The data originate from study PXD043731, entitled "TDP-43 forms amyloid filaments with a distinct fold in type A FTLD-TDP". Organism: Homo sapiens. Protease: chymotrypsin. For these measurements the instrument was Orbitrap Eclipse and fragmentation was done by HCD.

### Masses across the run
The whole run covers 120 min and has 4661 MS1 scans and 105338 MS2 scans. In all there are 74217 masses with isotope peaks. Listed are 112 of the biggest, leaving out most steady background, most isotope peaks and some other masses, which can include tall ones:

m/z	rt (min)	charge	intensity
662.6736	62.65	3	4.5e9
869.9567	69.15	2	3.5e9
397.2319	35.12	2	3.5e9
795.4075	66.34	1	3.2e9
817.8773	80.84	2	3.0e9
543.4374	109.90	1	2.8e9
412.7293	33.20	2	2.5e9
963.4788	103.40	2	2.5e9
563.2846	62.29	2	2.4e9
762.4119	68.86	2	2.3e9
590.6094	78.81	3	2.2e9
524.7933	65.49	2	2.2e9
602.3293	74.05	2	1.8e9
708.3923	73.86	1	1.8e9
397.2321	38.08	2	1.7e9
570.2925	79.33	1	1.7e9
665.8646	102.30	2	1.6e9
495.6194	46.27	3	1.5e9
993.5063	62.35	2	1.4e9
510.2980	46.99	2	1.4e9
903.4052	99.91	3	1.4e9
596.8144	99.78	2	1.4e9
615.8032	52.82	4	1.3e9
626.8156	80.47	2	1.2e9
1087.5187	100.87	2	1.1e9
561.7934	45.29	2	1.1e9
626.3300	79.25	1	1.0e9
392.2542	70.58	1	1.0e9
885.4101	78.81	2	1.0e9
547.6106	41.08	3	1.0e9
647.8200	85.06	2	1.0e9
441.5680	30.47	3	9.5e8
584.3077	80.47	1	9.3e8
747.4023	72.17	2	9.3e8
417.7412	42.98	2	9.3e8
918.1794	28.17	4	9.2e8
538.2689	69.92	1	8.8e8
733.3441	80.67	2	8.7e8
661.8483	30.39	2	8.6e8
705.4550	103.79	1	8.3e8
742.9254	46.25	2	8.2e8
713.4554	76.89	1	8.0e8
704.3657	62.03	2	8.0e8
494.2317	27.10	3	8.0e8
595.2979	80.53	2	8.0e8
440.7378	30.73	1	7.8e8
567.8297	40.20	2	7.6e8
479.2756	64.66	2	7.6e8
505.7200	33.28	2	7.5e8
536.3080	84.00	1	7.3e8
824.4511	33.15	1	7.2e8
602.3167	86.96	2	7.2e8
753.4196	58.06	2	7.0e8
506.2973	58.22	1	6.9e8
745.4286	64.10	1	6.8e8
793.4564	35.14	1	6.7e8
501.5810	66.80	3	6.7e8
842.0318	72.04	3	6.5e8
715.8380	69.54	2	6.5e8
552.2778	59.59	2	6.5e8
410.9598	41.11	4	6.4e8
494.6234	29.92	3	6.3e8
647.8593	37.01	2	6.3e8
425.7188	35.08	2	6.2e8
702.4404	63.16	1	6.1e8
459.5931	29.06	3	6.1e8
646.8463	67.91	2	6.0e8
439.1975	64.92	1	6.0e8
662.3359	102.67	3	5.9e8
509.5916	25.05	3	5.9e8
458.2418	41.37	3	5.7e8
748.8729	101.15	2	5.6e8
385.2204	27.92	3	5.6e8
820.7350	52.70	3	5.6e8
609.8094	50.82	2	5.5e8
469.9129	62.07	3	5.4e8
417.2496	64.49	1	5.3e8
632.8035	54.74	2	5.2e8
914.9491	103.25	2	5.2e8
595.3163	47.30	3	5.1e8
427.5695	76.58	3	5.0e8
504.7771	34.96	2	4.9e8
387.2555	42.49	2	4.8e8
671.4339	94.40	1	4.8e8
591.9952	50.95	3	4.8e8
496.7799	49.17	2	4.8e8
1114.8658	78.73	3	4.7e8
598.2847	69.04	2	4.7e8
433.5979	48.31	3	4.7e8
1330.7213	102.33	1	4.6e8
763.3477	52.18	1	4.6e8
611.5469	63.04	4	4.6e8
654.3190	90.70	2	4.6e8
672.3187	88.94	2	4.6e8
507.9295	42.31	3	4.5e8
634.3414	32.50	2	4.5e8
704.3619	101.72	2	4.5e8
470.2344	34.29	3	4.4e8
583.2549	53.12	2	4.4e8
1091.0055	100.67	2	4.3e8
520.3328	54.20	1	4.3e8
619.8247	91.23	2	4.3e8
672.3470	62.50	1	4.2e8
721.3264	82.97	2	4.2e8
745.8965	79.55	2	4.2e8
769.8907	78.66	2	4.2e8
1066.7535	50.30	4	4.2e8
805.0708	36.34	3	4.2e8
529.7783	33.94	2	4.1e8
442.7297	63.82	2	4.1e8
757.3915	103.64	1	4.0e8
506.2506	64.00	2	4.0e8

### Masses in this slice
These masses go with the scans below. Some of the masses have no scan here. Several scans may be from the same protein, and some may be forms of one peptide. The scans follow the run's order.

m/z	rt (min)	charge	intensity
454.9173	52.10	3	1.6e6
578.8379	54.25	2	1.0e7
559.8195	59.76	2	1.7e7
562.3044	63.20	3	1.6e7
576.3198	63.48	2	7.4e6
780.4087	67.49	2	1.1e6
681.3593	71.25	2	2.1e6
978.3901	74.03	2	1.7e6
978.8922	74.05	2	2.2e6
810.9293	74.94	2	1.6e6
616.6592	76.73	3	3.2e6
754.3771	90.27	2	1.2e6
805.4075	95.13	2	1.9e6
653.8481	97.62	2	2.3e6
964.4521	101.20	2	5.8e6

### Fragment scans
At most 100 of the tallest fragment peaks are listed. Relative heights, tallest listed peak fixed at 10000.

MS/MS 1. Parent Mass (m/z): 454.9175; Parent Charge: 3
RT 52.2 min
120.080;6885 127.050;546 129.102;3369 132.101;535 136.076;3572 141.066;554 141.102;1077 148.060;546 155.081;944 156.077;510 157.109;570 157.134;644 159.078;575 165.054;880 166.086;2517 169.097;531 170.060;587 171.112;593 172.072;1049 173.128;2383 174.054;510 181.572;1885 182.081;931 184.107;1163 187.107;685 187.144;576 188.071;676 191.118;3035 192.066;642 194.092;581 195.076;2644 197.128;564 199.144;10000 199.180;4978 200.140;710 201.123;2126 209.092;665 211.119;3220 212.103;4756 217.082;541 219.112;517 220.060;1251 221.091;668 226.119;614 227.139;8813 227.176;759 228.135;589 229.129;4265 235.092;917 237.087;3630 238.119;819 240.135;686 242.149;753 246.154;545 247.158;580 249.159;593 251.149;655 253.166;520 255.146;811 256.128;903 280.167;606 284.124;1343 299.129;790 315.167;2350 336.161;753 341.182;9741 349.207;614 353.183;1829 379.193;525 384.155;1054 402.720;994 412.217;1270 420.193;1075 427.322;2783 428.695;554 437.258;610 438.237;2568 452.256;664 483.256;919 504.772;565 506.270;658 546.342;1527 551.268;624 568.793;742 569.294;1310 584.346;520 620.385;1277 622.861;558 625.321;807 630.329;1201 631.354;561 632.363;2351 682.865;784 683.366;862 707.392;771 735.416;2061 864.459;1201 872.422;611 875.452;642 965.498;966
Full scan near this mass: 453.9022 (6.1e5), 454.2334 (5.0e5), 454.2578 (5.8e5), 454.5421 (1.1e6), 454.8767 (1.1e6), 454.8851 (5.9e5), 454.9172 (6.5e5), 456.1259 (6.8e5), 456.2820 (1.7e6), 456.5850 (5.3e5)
Matches:
1. LLGNTEDARKVF, 99%
Protein: Nuclear exosome regulator NRDE2 (NRDE2, Q9H7Z3)
Assignments: 166.086 -> y1 | 197.128 -> y3++ | 620.385 -> y5 | 735.416 -> y6 | 864.459 -> y7 | 965.498 -> y8 | 483.256 -> y8++ | 568.793 -> y10++ | 625.321 -> y11++ | 227.176 -> b2 | 199.180 -> a2 | 120.080 -> Imm-F

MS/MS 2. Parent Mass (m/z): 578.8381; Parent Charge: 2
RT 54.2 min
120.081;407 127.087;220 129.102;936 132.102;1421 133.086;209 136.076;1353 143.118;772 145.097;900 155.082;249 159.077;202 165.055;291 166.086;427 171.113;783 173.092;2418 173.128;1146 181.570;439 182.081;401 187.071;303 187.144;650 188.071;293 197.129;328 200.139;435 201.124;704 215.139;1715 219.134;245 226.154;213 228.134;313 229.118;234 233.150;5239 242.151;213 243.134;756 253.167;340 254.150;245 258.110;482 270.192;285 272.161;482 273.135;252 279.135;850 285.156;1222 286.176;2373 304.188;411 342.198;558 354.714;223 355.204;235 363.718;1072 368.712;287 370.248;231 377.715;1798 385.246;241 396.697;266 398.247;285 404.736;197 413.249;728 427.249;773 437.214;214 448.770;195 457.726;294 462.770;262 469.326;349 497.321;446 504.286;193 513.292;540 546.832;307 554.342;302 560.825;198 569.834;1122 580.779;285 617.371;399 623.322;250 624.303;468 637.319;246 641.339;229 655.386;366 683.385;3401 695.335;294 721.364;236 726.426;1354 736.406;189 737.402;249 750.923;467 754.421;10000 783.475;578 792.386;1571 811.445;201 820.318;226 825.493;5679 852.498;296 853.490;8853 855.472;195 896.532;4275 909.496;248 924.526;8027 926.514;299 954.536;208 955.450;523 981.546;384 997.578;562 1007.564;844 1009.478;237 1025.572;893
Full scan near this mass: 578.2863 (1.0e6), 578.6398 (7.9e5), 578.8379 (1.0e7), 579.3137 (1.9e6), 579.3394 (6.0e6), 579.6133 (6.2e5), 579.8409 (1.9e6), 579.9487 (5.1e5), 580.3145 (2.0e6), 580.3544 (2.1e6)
Matches:
1. LRQVGEAVATL, 99%
Protein: Sickle tail protein homolog (KIAA1217, Q5T5P2)
Assignments: 132.102 -> y1 | 233.150 -> y2 | 304.188 -> y3 | 270.192 -> b2 | 398.247 -> b3 | 497.321 -> b4 | 554.342 -> b5 | 683.385 -> b6 | 342.198 -> b6++ | 754.421 -> b7 | 377.715 -> b7++ | 853.490 -> b8 | 427.249 -> b8++ | 924.526 -> b9 | 462.770 -> b9++ | 1025.572 -> b10 | 513.292 -> b10++ | 215.139 -> y2-H2O | 286.176 -> y3-H2O | 385.246 -> y4-H2O | 253.167 -> b2-NH3 | 736.406 -> b7-H2O | 737.402 -> b7-NH3 | 368.712 -> b7-H2O++ | 1007.564 -> b10-H2O | 504.286 -> b10-H2O++ | 469.326 -> a4 | 655.386 -> a6 | 726.426 -> a7 | 825.493 -> a8 | 896.532 -> a9 | 997.578 -> a10 | 569.834 -> precursor-H2O++ | 143.118 -> internal AV-CO | 145.097 -> internal AT-CO | 155.082 -> internal AT-H2O | 159.077 -> internal GE-CO | 171.113 -> internal AV | 173.092 -> internal AT | 187.071 -> internal GE | 200.139 -> internal QV-CO | 228.134 -> internal QV | 242.151 -> internal AVA | 254.150 -> internal VAT-H2O | 258.110 -> internal GEA | 272.161 -> internal VAT | 285.156 -> internal QVG

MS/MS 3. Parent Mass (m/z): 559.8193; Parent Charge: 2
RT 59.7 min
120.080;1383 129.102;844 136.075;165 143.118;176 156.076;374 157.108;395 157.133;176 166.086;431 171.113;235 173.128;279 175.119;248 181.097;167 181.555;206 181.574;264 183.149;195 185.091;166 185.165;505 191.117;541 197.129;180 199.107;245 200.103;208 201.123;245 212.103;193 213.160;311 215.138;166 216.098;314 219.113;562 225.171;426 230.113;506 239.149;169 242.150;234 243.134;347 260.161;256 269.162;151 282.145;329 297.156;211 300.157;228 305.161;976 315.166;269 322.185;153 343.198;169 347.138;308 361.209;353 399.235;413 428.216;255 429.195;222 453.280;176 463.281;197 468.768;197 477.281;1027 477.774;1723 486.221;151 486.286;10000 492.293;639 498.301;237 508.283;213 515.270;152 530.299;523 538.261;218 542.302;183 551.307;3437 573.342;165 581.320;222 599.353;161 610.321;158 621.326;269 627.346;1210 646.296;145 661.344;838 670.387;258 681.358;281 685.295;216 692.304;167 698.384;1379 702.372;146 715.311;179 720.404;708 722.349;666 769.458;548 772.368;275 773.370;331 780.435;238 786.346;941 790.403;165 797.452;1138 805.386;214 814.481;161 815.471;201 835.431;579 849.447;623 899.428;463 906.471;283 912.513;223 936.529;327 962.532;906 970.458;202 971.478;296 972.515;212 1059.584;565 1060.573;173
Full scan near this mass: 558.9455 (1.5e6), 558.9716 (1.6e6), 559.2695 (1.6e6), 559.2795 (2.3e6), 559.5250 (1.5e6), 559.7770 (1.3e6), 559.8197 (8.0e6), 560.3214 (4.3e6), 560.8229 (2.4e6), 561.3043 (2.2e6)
Matches:
1. RIEVEAVRF, 99%
Protein: Sickle tail protein homolog (KIAA1217, Q5T5P2)
Assignments: 166.086 -> y1 | 322.185 -> y2 | 492.293 -> y4 | 720.404 -> y6 | 849.447 -> y7 | 962.532 -> y8 | 399.235 -> b3 | 498.301 -> b4 | 627.346 -> b5 | 698.384 -> b6 | 797.452 -> b7 | 477.281 -> b8++ | 305.161 -> y2-NH3 | 610.321 -> b5-NH3 | 681.358 -> b6-NH3 | 936.529 -> b8-NH3 | 468.768 -> b8-NH3++ | 599.353 -> a5 | 670.387 -> a6 | 769.458 -> a7 | 551.307 -> precursor-NH3++ | 282.145 -> internal VEA-H2O | 300.157 -> internal VEA | 429.195 -> internal EVEA | 120.080 -> Imm-F

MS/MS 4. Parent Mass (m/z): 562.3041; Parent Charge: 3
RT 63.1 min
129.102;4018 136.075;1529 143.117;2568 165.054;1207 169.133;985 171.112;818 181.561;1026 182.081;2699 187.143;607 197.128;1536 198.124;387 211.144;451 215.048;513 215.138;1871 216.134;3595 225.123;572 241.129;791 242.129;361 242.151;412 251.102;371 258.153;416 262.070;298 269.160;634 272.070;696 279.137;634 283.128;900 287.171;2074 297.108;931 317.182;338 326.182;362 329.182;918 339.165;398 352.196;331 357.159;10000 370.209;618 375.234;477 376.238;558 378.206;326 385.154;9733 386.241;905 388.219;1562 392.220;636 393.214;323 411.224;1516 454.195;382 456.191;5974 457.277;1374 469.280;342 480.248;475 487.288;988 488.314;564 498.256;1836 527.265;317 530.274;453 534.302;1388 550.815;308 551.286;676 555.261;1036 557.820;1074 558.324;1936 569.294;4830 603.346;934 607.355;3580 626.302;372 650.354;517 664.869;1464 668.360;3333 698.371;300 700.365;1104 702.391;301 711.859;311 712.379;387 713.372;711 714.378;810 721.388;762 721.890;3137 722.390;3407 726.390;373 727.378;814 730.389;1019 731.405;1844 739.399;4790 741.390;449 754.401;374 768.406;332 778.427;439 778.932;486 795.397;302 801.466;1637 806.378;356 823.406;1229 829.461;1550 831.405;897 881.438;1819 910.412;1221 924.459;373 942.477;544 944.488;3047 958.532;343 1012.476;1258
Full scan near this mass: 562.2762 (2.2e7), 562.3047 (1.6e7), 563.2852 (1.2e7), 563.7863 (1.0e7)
Matches:
1. ELNDVRNIQDRSLL, 99%
Protein: Sickle tail protein homolog (KIAA1217, Q5T5P2)
Assignments: 488.314 -> y4 | 603.346 -> y5 | 731.405 -> y6 | 958.532 -> y8 | 557.820 -> y9++ | 607.355 -> y10++ | 664.869 -> y11++ | 721.890 -> y12++ | 778.427 -> y13++ | 727.378 -> b6 | 714.378 -> y6-NH3 | 713.372 -> y12-NH3++ | 225.123 -> b2-H2O | 339.165 -> b3-H2O | 454.195 -> b4-H2O | 823.406 -> b7-H2O | 711.859 -> b12-H2O++ | 768.406 -> b13-H2O++ | 215.138 -> a2 | 329.182 -> a3 | 722.390 -> y12++ isotope | 778.932 -> y13++ isotope

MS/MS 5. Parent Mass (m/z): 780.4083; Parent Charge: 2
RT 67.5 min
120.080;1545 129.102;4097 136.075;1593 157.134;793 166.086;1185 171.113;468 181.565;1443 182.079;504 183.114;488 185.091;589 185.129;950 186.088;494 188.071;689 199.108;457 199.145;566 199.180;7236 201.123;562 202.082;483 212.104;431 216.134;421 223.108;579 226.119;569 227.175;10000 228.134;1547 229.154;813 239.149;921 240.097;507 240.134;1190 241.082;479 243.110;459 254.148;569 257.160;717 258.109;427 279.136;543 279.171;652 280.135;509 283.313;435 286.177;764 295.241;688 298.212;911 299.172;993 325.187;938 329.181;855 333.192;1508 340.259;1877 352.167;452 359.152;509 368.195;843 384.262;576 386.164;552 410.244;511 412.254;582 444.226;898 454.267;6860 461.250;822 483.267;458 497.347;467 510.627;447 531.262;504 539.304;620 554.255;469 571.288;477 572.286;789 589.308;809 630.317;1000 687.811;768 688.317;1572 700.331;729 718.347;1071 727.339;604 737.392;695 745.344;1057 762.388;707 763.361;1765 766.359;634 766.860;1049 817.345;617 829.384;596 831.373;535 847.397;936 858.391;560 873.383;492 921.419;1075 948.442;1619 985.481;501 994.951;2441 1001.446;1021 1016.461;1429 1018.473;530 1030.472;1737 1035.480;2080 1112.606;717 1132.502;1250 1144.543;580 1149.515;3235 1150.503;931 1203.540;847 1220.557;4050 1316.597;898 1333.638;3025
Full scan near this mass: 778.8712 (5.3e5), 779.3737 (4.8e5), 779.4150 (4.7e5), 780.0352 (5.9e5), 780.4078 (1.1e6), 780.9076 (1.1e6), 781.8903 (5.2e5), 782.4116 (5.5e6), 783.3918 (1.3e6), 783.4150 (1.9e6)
Matches:
1. LLLANSTEEQQKW, 99%
Protein: Rho-associated protein kinase 2 (ROCK2, O75116)
Assignments: 333.192 -> y2 | 461.250 -> y3 | 589.308 -> y4 | 718.347 -> y5 | 847.397 -> y6 | 948.442 -> y7 | 1035.480 -> y8 | 1149.515 -> y9 | 1220.557 -> y10 | 1333.638 -> y11 | 227.175 -> b2 | 340.259 -> b3 | 444.226 -> y3-NH3 | 572.286 -> y4-NH3 | 829.384 -> y6-H2O | 199.180 -> a2 | 298.212 -> internal LLA | 299.172 -> internal LAN | 386.164 -> internal EQQ | 412.254 -> internal LLAN

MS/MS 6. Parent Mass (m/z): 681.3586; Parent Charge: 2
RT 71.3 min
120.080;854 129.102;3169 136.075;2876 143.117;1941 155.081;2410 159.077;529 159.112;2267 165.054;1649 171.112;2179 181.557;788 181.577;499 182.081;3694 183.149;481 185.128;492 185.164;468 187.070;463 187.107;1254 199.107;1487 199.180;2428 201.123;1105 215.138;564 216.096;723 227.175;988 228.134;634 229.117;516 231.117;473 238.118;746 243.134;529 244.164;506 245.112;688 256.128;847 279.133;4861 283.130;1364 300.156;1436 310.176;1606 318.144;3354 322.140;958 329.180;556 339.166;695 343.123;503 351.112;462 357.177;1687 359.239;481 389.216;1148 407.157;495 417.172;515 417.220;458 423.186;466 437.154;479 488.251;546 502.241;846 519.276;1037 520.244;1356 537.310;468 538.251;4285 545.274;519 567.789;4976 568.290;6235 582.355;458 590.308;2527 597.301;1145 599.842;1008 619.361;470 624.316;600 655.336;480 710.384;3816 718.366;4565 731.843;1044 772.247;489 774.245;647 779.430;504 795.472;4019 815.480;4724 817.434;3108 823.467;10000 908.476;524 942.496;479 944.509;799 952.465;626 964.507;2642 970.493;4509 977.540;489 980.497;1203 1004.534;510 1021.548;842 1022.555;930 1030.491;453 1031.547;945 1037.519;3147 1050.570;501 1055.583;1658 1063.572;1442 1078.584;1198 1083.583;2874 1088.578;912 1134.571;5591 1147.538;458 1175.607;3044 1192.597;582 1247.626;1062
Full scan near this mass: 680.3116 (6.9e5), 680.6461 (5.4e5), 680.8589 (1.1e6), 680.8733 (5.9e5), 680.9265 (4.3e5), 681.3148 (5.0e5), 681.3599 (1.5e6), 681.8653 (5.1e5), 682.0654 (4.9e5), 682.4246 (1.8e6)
Matches:
1. IPDRDLIPTGTY isolated at M+1, 99%
Protein: Interleukin-1 receptor accessory protein-like 1 (IL1RAPL1, Q9NZN1)
Assignments: 182.081 -> y1 | 283.130 -> y2 | 538.251 -> y5 | 1247.626 -> y11 | 624.316 -> y11++ | 597.301 -> b5 | 710.384 -> b6 | 823.467 -> b7 | 1078.584 -> b10 | 322.140 -> y3-H2O | 423.186 -> y4-H2O | 520.244 -> y5-H2O | 1004.534 -> b9-NH3 | 183.149 -> a2 | 795.472 -> a7 | 238.118 -> internal PTG-H2O | 256.128 -> internal PTG | 357.177 -> internal PTGT | 136.075 -> Imm-Y

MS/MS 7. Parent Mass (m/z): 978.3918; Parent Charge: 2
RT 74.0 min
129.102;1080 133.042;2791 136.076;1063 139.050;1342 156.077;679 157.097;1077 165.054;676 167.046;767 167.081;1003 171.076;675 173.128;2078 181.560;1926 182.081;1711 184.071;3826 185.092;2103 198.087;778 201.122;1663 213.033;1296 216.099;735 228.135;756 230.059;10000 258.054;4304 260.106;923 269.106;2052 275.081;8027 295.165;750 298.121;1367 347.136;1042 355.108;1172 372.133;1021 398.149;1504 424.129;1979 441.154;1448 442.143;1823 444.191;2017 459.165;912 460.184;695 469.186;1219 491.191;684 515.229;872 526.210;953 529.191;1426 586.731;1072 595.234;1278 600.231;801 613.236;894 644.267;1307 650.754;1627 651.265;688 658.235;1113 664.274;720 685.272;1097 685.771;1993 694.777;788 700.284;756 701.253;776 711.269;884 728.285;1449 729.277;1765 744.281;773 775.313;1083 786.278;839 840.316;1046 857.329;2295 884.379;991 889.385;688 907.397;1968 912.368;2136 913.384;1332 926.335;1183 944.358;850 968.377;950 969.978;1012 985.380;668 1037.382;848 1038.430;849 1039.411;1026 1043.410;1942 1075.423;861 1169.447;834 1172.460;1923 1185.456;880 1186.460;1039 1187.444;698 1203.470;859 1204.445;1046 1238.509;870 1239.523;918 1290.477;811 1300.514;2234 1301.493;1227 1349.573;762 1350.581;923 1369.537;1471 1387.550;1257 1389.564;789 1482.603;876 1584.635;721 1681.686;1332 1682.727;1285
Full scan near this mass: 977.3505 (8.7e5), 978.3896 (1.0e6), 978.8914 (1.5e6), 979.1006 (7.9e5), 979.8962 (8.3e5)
Matches:
1. C(cam)NPSMQAEMHMEQSLY, 99%
Protein: Sickle tail protein homolog (KIAA1217, Q5T5P2)
Assignments: 182.081 -> y1 | 295.165 -> y2 | 907.397 -> y7 | 1038.430 -> y8 | 1238.509 -> y10 | 1584.635 -> y13 | 1681.686 -> y14 | 275.081 -> b2 | 372.133 -> b3 | 459.165 -> b4 | 889.385 -> y7-H2O | 258.054 -> b2-NH3 | 355.108 -> b3-NH3 | 441.154 -> b4-H2O | 442.143 -> b4-NH3 | 133.042 -> a1 | 347.136 -> internal SMQ | 398.149 -> internal EMH | 444.191 -> internal PSMQ | 460.184 -> internal MQAE | 469.186 -> internal AEMH | 515.229 -> internal PSMQA | 526.210 -> internal HMEQ | 529.191 -> internal EMHM | 644.267 -> internal PSMQAE | 136.076 -> Imm-Y | 1239.523 -> y10 isotope

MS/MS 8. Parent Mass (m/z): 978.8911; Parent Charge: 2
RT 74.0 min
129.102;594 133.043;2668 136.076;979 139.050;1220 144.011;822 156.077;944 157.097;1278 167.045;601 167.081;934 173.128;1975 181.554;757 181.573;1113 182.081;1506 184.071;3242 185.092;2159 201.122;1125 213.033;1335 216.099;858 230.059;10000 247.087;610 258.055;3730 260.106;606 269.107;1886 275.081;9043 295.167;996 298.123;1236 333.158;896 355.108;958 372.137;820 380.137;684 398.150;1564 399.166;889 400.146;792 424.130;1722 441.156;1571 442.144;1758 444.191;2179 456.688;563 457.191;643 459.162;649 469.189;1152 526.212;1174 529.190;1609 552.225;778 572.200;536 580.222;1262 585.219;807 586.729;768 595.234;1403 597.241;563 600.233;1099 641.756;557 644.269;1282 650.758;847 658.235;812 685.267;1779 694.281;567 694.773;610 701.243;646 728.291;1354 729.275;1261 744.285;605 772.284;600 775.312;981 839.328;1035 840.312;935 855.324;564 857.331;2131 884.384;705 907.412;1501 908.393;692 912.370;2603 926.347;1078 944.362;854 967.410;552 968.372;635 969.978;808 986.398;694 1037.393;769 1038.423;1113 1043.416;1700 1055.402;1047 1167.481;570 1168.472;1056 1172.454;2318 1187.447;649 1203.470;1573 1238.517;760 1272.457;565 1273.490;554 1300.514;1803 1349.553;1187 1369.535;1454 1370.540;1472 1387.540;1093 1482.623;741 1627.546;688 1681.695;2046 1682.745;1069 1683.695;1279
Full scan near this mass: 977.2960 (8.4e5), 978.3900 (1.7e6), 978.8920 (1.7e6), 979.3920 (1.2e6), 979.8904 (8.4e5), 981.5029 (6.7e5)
Matches:
1. C(cam)NPSMQAEMHMEQSLY isolated at M+1, 99%
Protein: Sickle tail protein homolog (KIAA1217, Q5T5P2)
Assignments: 182.081 -> y1 | 295.167 -> y2 | 907.412 -> y7 | 1038.423 -> y8 | 1167.481 -> y9 | 1238.517 -> y10 | 1681.695 -> y14 | 275.081 -> b2 | 372.137 -> b3 | 459.162 -> b4 | 1349.553 -> y11-NH3 | 258.055 -> b2-NH3 | 355.108 -> b3-NH3 | 441.156 -> b4-H2O | 442.144 -> b4-NH3 | 572.200 -> b5-H2O | 701.243 -> b6-NH3 | 772.284 -> b7-NH3 | 585.219 -> b10-NH3++ | 133.043 -> a1 | 247.087 -> a2 | 380.137 -> internal EMH-H2O | 398.150 -> internal EMH | 400.146 -> internal MHM | 444.191 -> internal PSMQ | 469.189 -> internal AEMH | 526.212 -> internal HMEQ | 529.190 -> internal EMHM | 644.269 -> internal PSMQAE | 136.076 -> Imm-Y

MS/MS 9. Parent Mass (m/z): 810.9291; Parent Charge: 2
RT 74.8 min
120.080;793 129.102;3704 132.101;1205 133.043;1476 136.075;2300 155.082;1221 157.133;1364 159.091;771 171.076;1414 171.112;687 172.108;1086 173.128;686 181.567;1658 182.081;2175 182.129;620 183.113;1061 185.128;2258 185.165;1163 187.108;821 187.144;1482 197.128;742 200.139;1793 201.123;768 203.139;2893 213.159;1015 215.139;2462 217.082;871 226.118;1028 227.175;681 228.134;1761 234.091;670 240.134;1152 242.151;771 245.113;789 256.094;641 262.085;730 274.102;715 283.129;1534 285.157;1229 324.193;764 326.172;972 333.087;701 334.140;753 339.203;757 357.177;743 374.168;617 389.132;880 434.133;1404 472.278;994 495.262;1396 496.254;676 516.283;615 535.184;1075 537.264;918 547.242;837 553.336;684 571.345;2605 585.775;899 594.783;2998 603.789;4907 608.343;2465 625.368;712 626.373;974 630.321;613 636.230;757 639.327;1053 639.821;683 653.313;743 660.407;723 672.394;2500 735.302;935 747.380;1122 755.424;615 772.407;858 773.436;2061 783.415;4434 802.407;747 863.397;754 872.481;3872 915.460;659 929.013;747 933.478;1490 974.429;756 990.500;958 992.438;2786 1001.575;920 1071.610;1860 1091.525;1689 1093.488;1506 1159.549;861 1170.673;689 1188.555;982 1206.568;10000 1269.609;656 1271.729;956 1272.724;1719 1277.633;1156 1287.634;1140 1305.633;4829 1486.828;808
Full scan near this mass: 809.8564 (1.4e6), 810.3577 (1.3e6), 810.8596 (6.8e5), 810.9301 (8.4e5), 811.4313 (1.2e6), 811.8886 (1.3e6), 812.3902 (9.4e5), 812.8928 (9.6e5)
Matches:
1. LTEKVTTC(cam)GTDVIAL, 99%
Protein: BLOC-1-related complex subunit 7 (BORCS7, Q96B45)
Assignments: 132.101 -> y1 | 203.139 -> y2 | 215.139 -> b2 | 472.278 -> b4 | 571.345 -> b5 | 672.394 -> b6 | 773.436 -> b7 | 933.478 -> b8 | 990.500 -> b9 | 1091.525 -> b10 | 1206.568 -> b11 | 603.789 -> b11++ | 1305.633 -> b12 | 653.313 -> b12++ | 185.128 -> y2-H2O | 197.128 -> b2-H2O | 326.172 -> b3-H2O | 553.336 -> b5-H2O | 755.424 -> b7-H2O | 915.460 -> b8-H2O | 537.264 -> b10-H2O++ | 1188.555 -> b11-H2O | 594.783 -> b11-H2O++ | 1287.634 -> b12-H2O | 187.144 -> a2 | 1277.633 -> a12 | 802.407 -> precursor-NH3++ | 256.094 -> internal GTD-H2O | 274.102 -> internal GTD | 434.133 -> internal C(cam)GTD | 133.043 -> Imm-C(cam)

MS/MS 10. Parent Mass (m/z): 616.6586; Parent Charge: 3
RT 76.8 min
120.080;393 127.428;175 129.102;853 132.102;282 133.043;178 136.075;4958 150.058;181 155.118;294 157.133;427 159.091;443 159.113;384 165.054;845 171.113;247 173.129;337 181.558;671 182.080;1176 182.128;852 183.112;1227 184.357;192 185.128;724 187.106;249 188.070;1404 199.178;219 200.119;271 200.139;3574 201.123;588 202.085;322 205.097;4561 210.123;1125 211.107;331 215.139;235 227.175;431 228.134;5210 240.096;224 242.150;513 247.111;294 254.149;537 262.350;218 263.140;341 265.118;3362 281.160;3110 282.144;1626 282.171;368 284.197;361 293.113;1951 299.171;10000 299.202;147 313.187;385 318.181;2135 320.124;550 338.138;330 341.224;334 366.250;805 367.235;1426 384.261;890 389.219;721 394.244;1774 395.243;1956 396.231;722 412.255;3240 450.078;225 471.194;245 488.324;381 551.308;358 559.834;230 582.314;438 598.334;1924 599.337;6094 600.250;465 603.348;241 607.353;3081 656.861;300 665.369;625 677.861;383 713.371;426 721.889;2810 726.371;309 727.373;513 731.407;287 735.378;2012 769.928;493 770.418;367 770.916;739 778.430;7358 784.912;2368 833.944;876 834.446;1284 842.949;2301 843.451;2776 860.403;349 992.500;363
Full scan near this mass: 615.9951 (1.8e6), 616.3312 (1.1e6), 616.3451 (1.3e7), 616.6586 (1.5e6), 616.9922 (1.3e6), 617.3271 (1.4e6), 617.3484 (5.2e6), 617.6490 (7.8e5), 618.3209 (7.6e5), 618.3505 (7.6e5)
Relative to scan 4, the neutral mass is about 163.06 Da heavier. The peaks in common include scan 4's y4, y5, y6, y10++, y12++ and y13++.
Matches:
1. YELNDVRNIQDRSLL, 99%
Protein: Sickle tail protein homolog (KIAA1217, Q5T5P2)
Assignments: 132.102 -> y1 | 488.324 -> y4 | 603.348 -> y5 | 731.407 -> y6 | 607.353 -> y10++ | 721.889 -> y12++ | 778.430 -> y13++ | 842.949 -> y14++ | 293.113 -> b2 | 227.175 -> y2-H2O | 713.371 -> y12-NH3++ | 833.944 -> y14-H2O++ | 834.446 -> y14-NH3++ | 265.118 -> a2 | 136.075 -> Imm-Y | 843.451 -> y14++ isotope

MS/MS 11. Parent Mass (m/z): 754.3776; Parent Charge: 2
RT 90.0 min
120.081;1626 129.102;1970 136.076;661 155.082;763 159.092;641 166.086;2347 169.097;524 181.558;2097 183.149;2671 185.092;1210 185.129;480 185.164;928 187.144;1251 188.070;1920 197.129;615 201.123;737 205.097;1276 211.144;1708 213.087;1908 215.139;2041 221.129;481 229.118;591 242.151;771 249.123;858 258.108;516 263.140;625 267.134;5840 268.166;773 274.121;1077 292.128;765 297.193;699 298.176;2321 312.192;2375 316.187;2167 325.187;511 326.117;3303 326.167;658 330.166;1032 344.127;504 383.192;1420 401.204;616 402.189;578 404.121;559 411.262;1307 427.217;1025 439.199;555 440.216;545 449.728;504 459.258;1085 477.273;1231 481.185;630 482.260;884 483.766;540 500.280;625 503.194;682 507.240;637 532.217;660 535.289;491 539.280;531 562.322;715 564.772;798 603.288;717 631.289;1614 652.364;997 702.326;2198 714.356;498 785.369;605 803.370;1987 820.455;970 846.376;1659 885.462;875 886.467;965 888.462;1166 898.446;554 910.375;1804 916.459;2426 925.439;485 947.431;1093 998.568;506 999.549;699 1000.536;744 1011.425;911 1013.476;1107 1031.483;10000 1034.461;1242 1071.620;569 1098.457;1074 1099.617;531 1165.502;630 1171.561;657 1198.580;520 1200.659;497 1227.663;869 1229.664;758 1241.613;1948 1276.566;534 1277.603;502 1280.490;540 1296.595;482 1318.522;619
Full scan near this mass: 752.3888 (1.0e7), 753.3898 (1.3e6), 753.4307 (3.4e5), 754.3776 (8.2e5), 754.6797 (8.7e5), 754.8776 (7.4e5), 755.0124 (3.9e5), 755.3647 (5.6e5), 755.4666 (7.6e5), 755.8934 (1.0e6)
Matches:
1. KC(cam)ENVATLDPITF, 99%
Protein: Neurexin-1 (NRXN1, Q9ULB1)
Assignments: 166.086 -> y1 | 267.134 -> y2 | 477.273 -> y4 | 532.217 -> b4 | 631.289 -> b5 | 702.326 -> b6 | 803.370 -> b7 | 402.189 -> b7++ | 916.459 -> b8 | 1031.483 -> b9 | 564.772 -> b10++ | 1241.613 -> b11 | 249.123 -> y2-H2O | 459.258 -> y4-H2O | 785.369 -> b7-H2O | 898.446 -> b8-H2O | 449.728 -> b8-H2O++ | 1013.476 -> b9-H2O | 507.240 -> b9-H2O++ | 603.288 -> a5 | 888.462 -> a8 | 312.192 -> internal PIT | 330.166 -> internal TLD | 401.204 -> internal ATLD | 404.121 -> internal C(cam)EN | 427.217 -> internal TLDP | 503.194 -> internal C(cam)ENV | 120.081 -> Imm-F

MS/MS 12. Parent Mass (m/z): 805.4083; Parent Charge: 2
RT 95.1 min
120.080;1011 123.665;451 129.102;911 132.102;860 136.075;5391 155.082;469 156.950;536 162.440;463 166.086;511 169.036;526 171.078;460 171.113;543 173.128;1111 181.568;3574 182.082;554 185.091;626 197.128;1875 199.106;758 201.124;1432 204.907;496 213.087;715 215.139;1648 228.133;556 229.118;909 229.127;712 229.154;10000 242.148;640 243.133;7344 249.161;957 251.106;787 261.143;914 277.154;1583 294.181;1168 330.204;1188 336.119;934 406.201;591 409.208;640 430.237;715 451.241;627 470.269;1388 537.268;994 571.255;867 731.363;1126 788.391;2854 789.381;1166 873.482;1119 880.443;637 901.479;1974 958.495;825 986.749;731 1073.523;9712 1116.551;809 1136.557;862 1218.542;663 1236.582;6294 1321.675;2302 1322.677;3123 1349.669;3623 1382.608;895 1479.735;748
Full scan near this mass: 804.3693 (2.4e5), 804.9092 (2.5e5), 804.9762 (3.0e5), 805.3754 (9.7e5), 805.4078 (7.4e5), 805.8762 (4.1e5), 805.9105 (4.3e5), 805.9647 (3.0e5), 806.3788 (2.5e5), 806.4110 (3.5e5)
Matches:
1. VRVDSSSGLGDYLEL, 99%
Protein: Neurexin-1 (NRXN1, Q9ULB1)
Assignments: 132.102 -> y1 | 261.143 -> y2 | 470.269 -> b4 | 731.363 -> b7 | 788.391 -> b8 | 901.479 -> b9 | 451.241 -> b9++ | 958.495 -> b10 | 1073.523 -> b11 | 537.268 -> b11++ | 1236.582 -> b12 | 1349.669 -> b13 | 243.133 -> y2-H2O | 873.482 -> a9 | 1321.675 -> a13 | 171.113 -> internal GL | 228.133 -> internal GLG | 249.161 -> internal YL-CO | 277.154 -> internal YL | 336.119 -> internal GDY | 136.075 -> Imm-Y | 1322.677 -> a13 isotope

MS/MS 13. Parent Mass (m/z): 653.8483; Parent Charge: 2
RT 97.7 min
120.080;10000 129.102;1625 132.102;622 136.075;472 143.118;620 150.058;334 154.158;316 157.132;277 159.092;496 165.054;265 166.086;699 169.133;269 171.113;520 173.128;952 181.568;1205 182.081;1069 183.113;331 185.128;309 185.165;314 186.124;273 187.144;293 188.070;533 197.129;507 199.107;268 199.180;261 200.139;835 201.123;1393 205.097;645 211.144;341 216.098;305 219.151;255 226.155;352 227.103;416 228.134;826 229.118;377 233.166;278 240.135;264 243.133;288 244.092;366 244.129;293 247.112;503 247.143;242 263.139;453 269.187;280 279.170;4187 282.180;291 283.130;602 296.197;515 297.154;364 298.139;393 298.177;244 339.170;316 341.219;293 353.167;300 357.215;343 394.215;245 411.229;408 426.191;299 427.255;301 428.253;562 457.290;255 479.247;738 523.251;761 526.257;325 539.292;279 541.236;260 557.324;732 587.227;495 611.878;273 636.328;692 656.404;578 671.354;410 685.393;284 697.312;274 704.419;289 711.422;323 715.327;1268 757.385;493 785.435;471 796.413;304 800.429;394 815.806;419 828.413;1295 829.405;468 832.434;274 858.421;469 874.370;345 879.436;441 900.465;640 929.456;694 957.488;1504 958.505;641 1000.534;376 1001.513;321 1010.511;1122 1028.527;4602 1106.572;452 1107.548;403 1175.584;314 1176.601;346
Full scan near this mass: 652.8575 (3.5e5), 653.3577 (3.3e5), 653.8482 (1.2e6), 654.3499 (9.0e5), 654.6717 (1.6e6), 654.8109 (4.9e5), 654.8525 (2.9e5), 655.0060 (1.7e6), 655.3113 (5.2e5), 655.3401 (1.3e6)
Matches:
1. VTLKDVEDGAFL, 99%
Protein: Sickle tail protein homolog (KIAA1217, Q5T5P2)
Assignments: 132.102 -> y1 | 279.170 -> y2 | 1106.572 -> y10 | 201.123 -> b2 | 557.324 -> b5 | 785.435 -> b7 | 900.465 -> b8 | 957.488 -> b9 | 479.247 -> b9++ | 1028.527 -> b10 | 1175.584 -> b11 | 183.113 -> b2-H2O | 296.197 -> b3-H2O | 1010.511 -> b10-H2O | 173.128 -> a2 | 1000.534 -> a10 | 229.118 -> internal VE | 244.092 -> internal DGA | 244.129 -> internal KD | 357.215 -> internal LKD | 120.080 -> Imm-F

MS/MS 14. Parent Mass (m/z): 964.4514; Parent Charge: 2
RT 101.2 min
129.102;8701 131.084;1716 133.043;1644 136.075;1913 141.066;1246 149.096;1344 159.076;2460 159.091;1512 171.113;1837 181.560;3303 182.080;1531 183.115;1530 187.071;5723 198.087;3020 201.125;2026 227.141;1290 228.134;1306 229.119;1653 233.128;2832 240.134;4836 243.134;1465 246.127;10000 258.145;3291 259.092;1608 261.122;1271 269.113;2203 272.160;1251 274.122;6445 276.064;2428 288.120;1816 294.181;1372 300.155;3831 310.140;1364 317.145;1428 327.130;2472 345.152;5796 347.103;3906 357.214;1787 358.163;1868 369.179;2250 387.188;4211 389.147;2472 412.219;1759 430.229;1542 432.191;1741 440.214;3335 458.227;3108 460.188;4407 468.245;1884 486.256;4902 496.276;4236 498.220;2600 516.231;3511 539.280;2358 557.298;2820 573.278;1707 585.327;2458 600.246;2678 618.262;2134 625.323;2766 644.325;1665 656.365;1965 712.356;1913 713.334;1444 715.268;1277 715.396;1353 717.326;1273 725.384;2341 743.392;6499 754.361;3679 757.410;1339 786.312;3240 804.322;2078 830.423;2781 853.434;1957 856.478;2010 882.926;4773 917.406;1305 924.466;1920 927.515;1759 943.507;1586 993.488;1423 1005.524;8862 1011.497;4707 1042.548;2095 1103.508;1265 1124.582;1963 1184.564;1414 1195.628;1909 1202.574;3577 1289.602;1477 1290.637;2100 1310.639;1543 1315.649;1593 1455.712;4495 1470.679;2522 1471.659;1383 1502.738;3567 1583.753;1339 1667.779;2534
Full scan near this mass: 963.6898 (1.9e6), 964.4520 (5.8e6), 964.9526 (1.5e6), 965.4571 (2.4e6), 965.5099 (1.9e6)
Matches:
1. GTGELC(cam)DAISAVEEKVSY, 99%
Protein: KIF-binding protein (KIFBP, Q96EK5)
Assignments: 182.080 -> y1 | 269.113 -> y2 | 496.276 -> y4 | 625.323 -> y5 | 754.361 -> y6 | 853.434 -> y7 | 924.466 -> y8 | 1011.497 -> y9 | 1124.582 -> y10 | 1195.628 -> y11 | 1310.639 -> y12 | 1470.679 -> y13 | 1583.753 -> y14 | 159.076 -> b2 | 458.227 -> b5 | 618.262 -> b6 | 804.322 -> b8 | 917.406 -> b9 | 993.488 -> y9-H2O | 141.066 -> b2-H2O | 198.087 -> b3-H2O | 327.130 -> b4-H2O | 440.214 -> b5-H2O | 600.246 -> b6-H2O | 715.268 -> b7-H2O | 786.312 -> b8-H2O | 430.229 -> a5 | 240.134 -> internal SAV-H2O | 258.145 -> internal SAV | 272.160 -> internal AIS | 288.120 -> internal TGE | 300.155 -> internal GEL | 347.103 -> internal C(cam)DA | 357.214 -> internal EKV | 358.163 -> internal VEE | 369.179 -> internal EEK-H2O | 387.188 -> internal EEK | 389.147 -> internal LC(cam)D | 460.188 -> internal GELC(cam) | 486.256 -> internal VEEK | 133.043 -> Imm-C(cam) | 136.075 -> Imm-Y

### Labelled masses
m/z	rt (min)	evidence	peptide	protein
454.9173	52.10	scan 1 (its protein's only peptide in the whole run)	LLGNTEDARKVF	NRDE2 (rests on one peptide)
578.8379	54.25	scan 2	LRQVGEAVATL	KIAA1217
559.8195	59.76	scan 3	RIEVEAVRF	KIAA1217
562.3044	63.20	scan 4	ELNDVRNIQDRSLL	KIAA1217
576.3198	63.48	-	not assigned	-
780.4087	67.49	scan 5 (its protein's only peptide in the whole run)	LLLANSTEEQQKW	ROCK2 (rests on one peptide)
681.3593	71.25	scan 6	IPDRDLIPTGTY isolated at M+1	IL1RAPL1
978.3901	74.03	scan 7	C(cam)NPSMQAEMHMEQSLY	KIAA1217
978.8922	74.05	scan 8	C(cam)NPSMQAEMHMEQSLY isolated at M+1	KIAA1217
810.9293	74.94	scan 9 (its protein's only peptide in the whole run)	LTEKVTTC(cam)GTDVIAL	BORCS7 (rests on one peptide)
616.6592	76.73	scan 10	YELNDVRNIQDRSLL	KIAA1217
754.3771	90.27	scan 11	KC(cam)ENVATLDPITF	NRXN1
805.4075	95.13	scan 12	VRVDSSSGLGDYLEL	NRXN1
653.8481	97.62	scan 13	VTLKDVEDGAFL	KIAA1217
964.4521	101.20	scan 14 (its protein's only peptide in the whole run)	GTGELC(cam)DAISAVEEKVSY	KIFBP (rests on one peptide)

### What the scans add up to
- Scans 2, 3, 4, 7, 8, 10 and 13: 6 peptides of Sickle tail protein homolog (KIAA1217, Q5T5P2). These scans cover residues 245-259, 436-451, 746-768 and 784-792 of its 1943 residues.
- Scans 11 and 12: 2 peptides of Neurexin-1 (NRXN1, Q9ULB1). These scans cover residues 472-484 and 1166-1180 of its 1477 residues.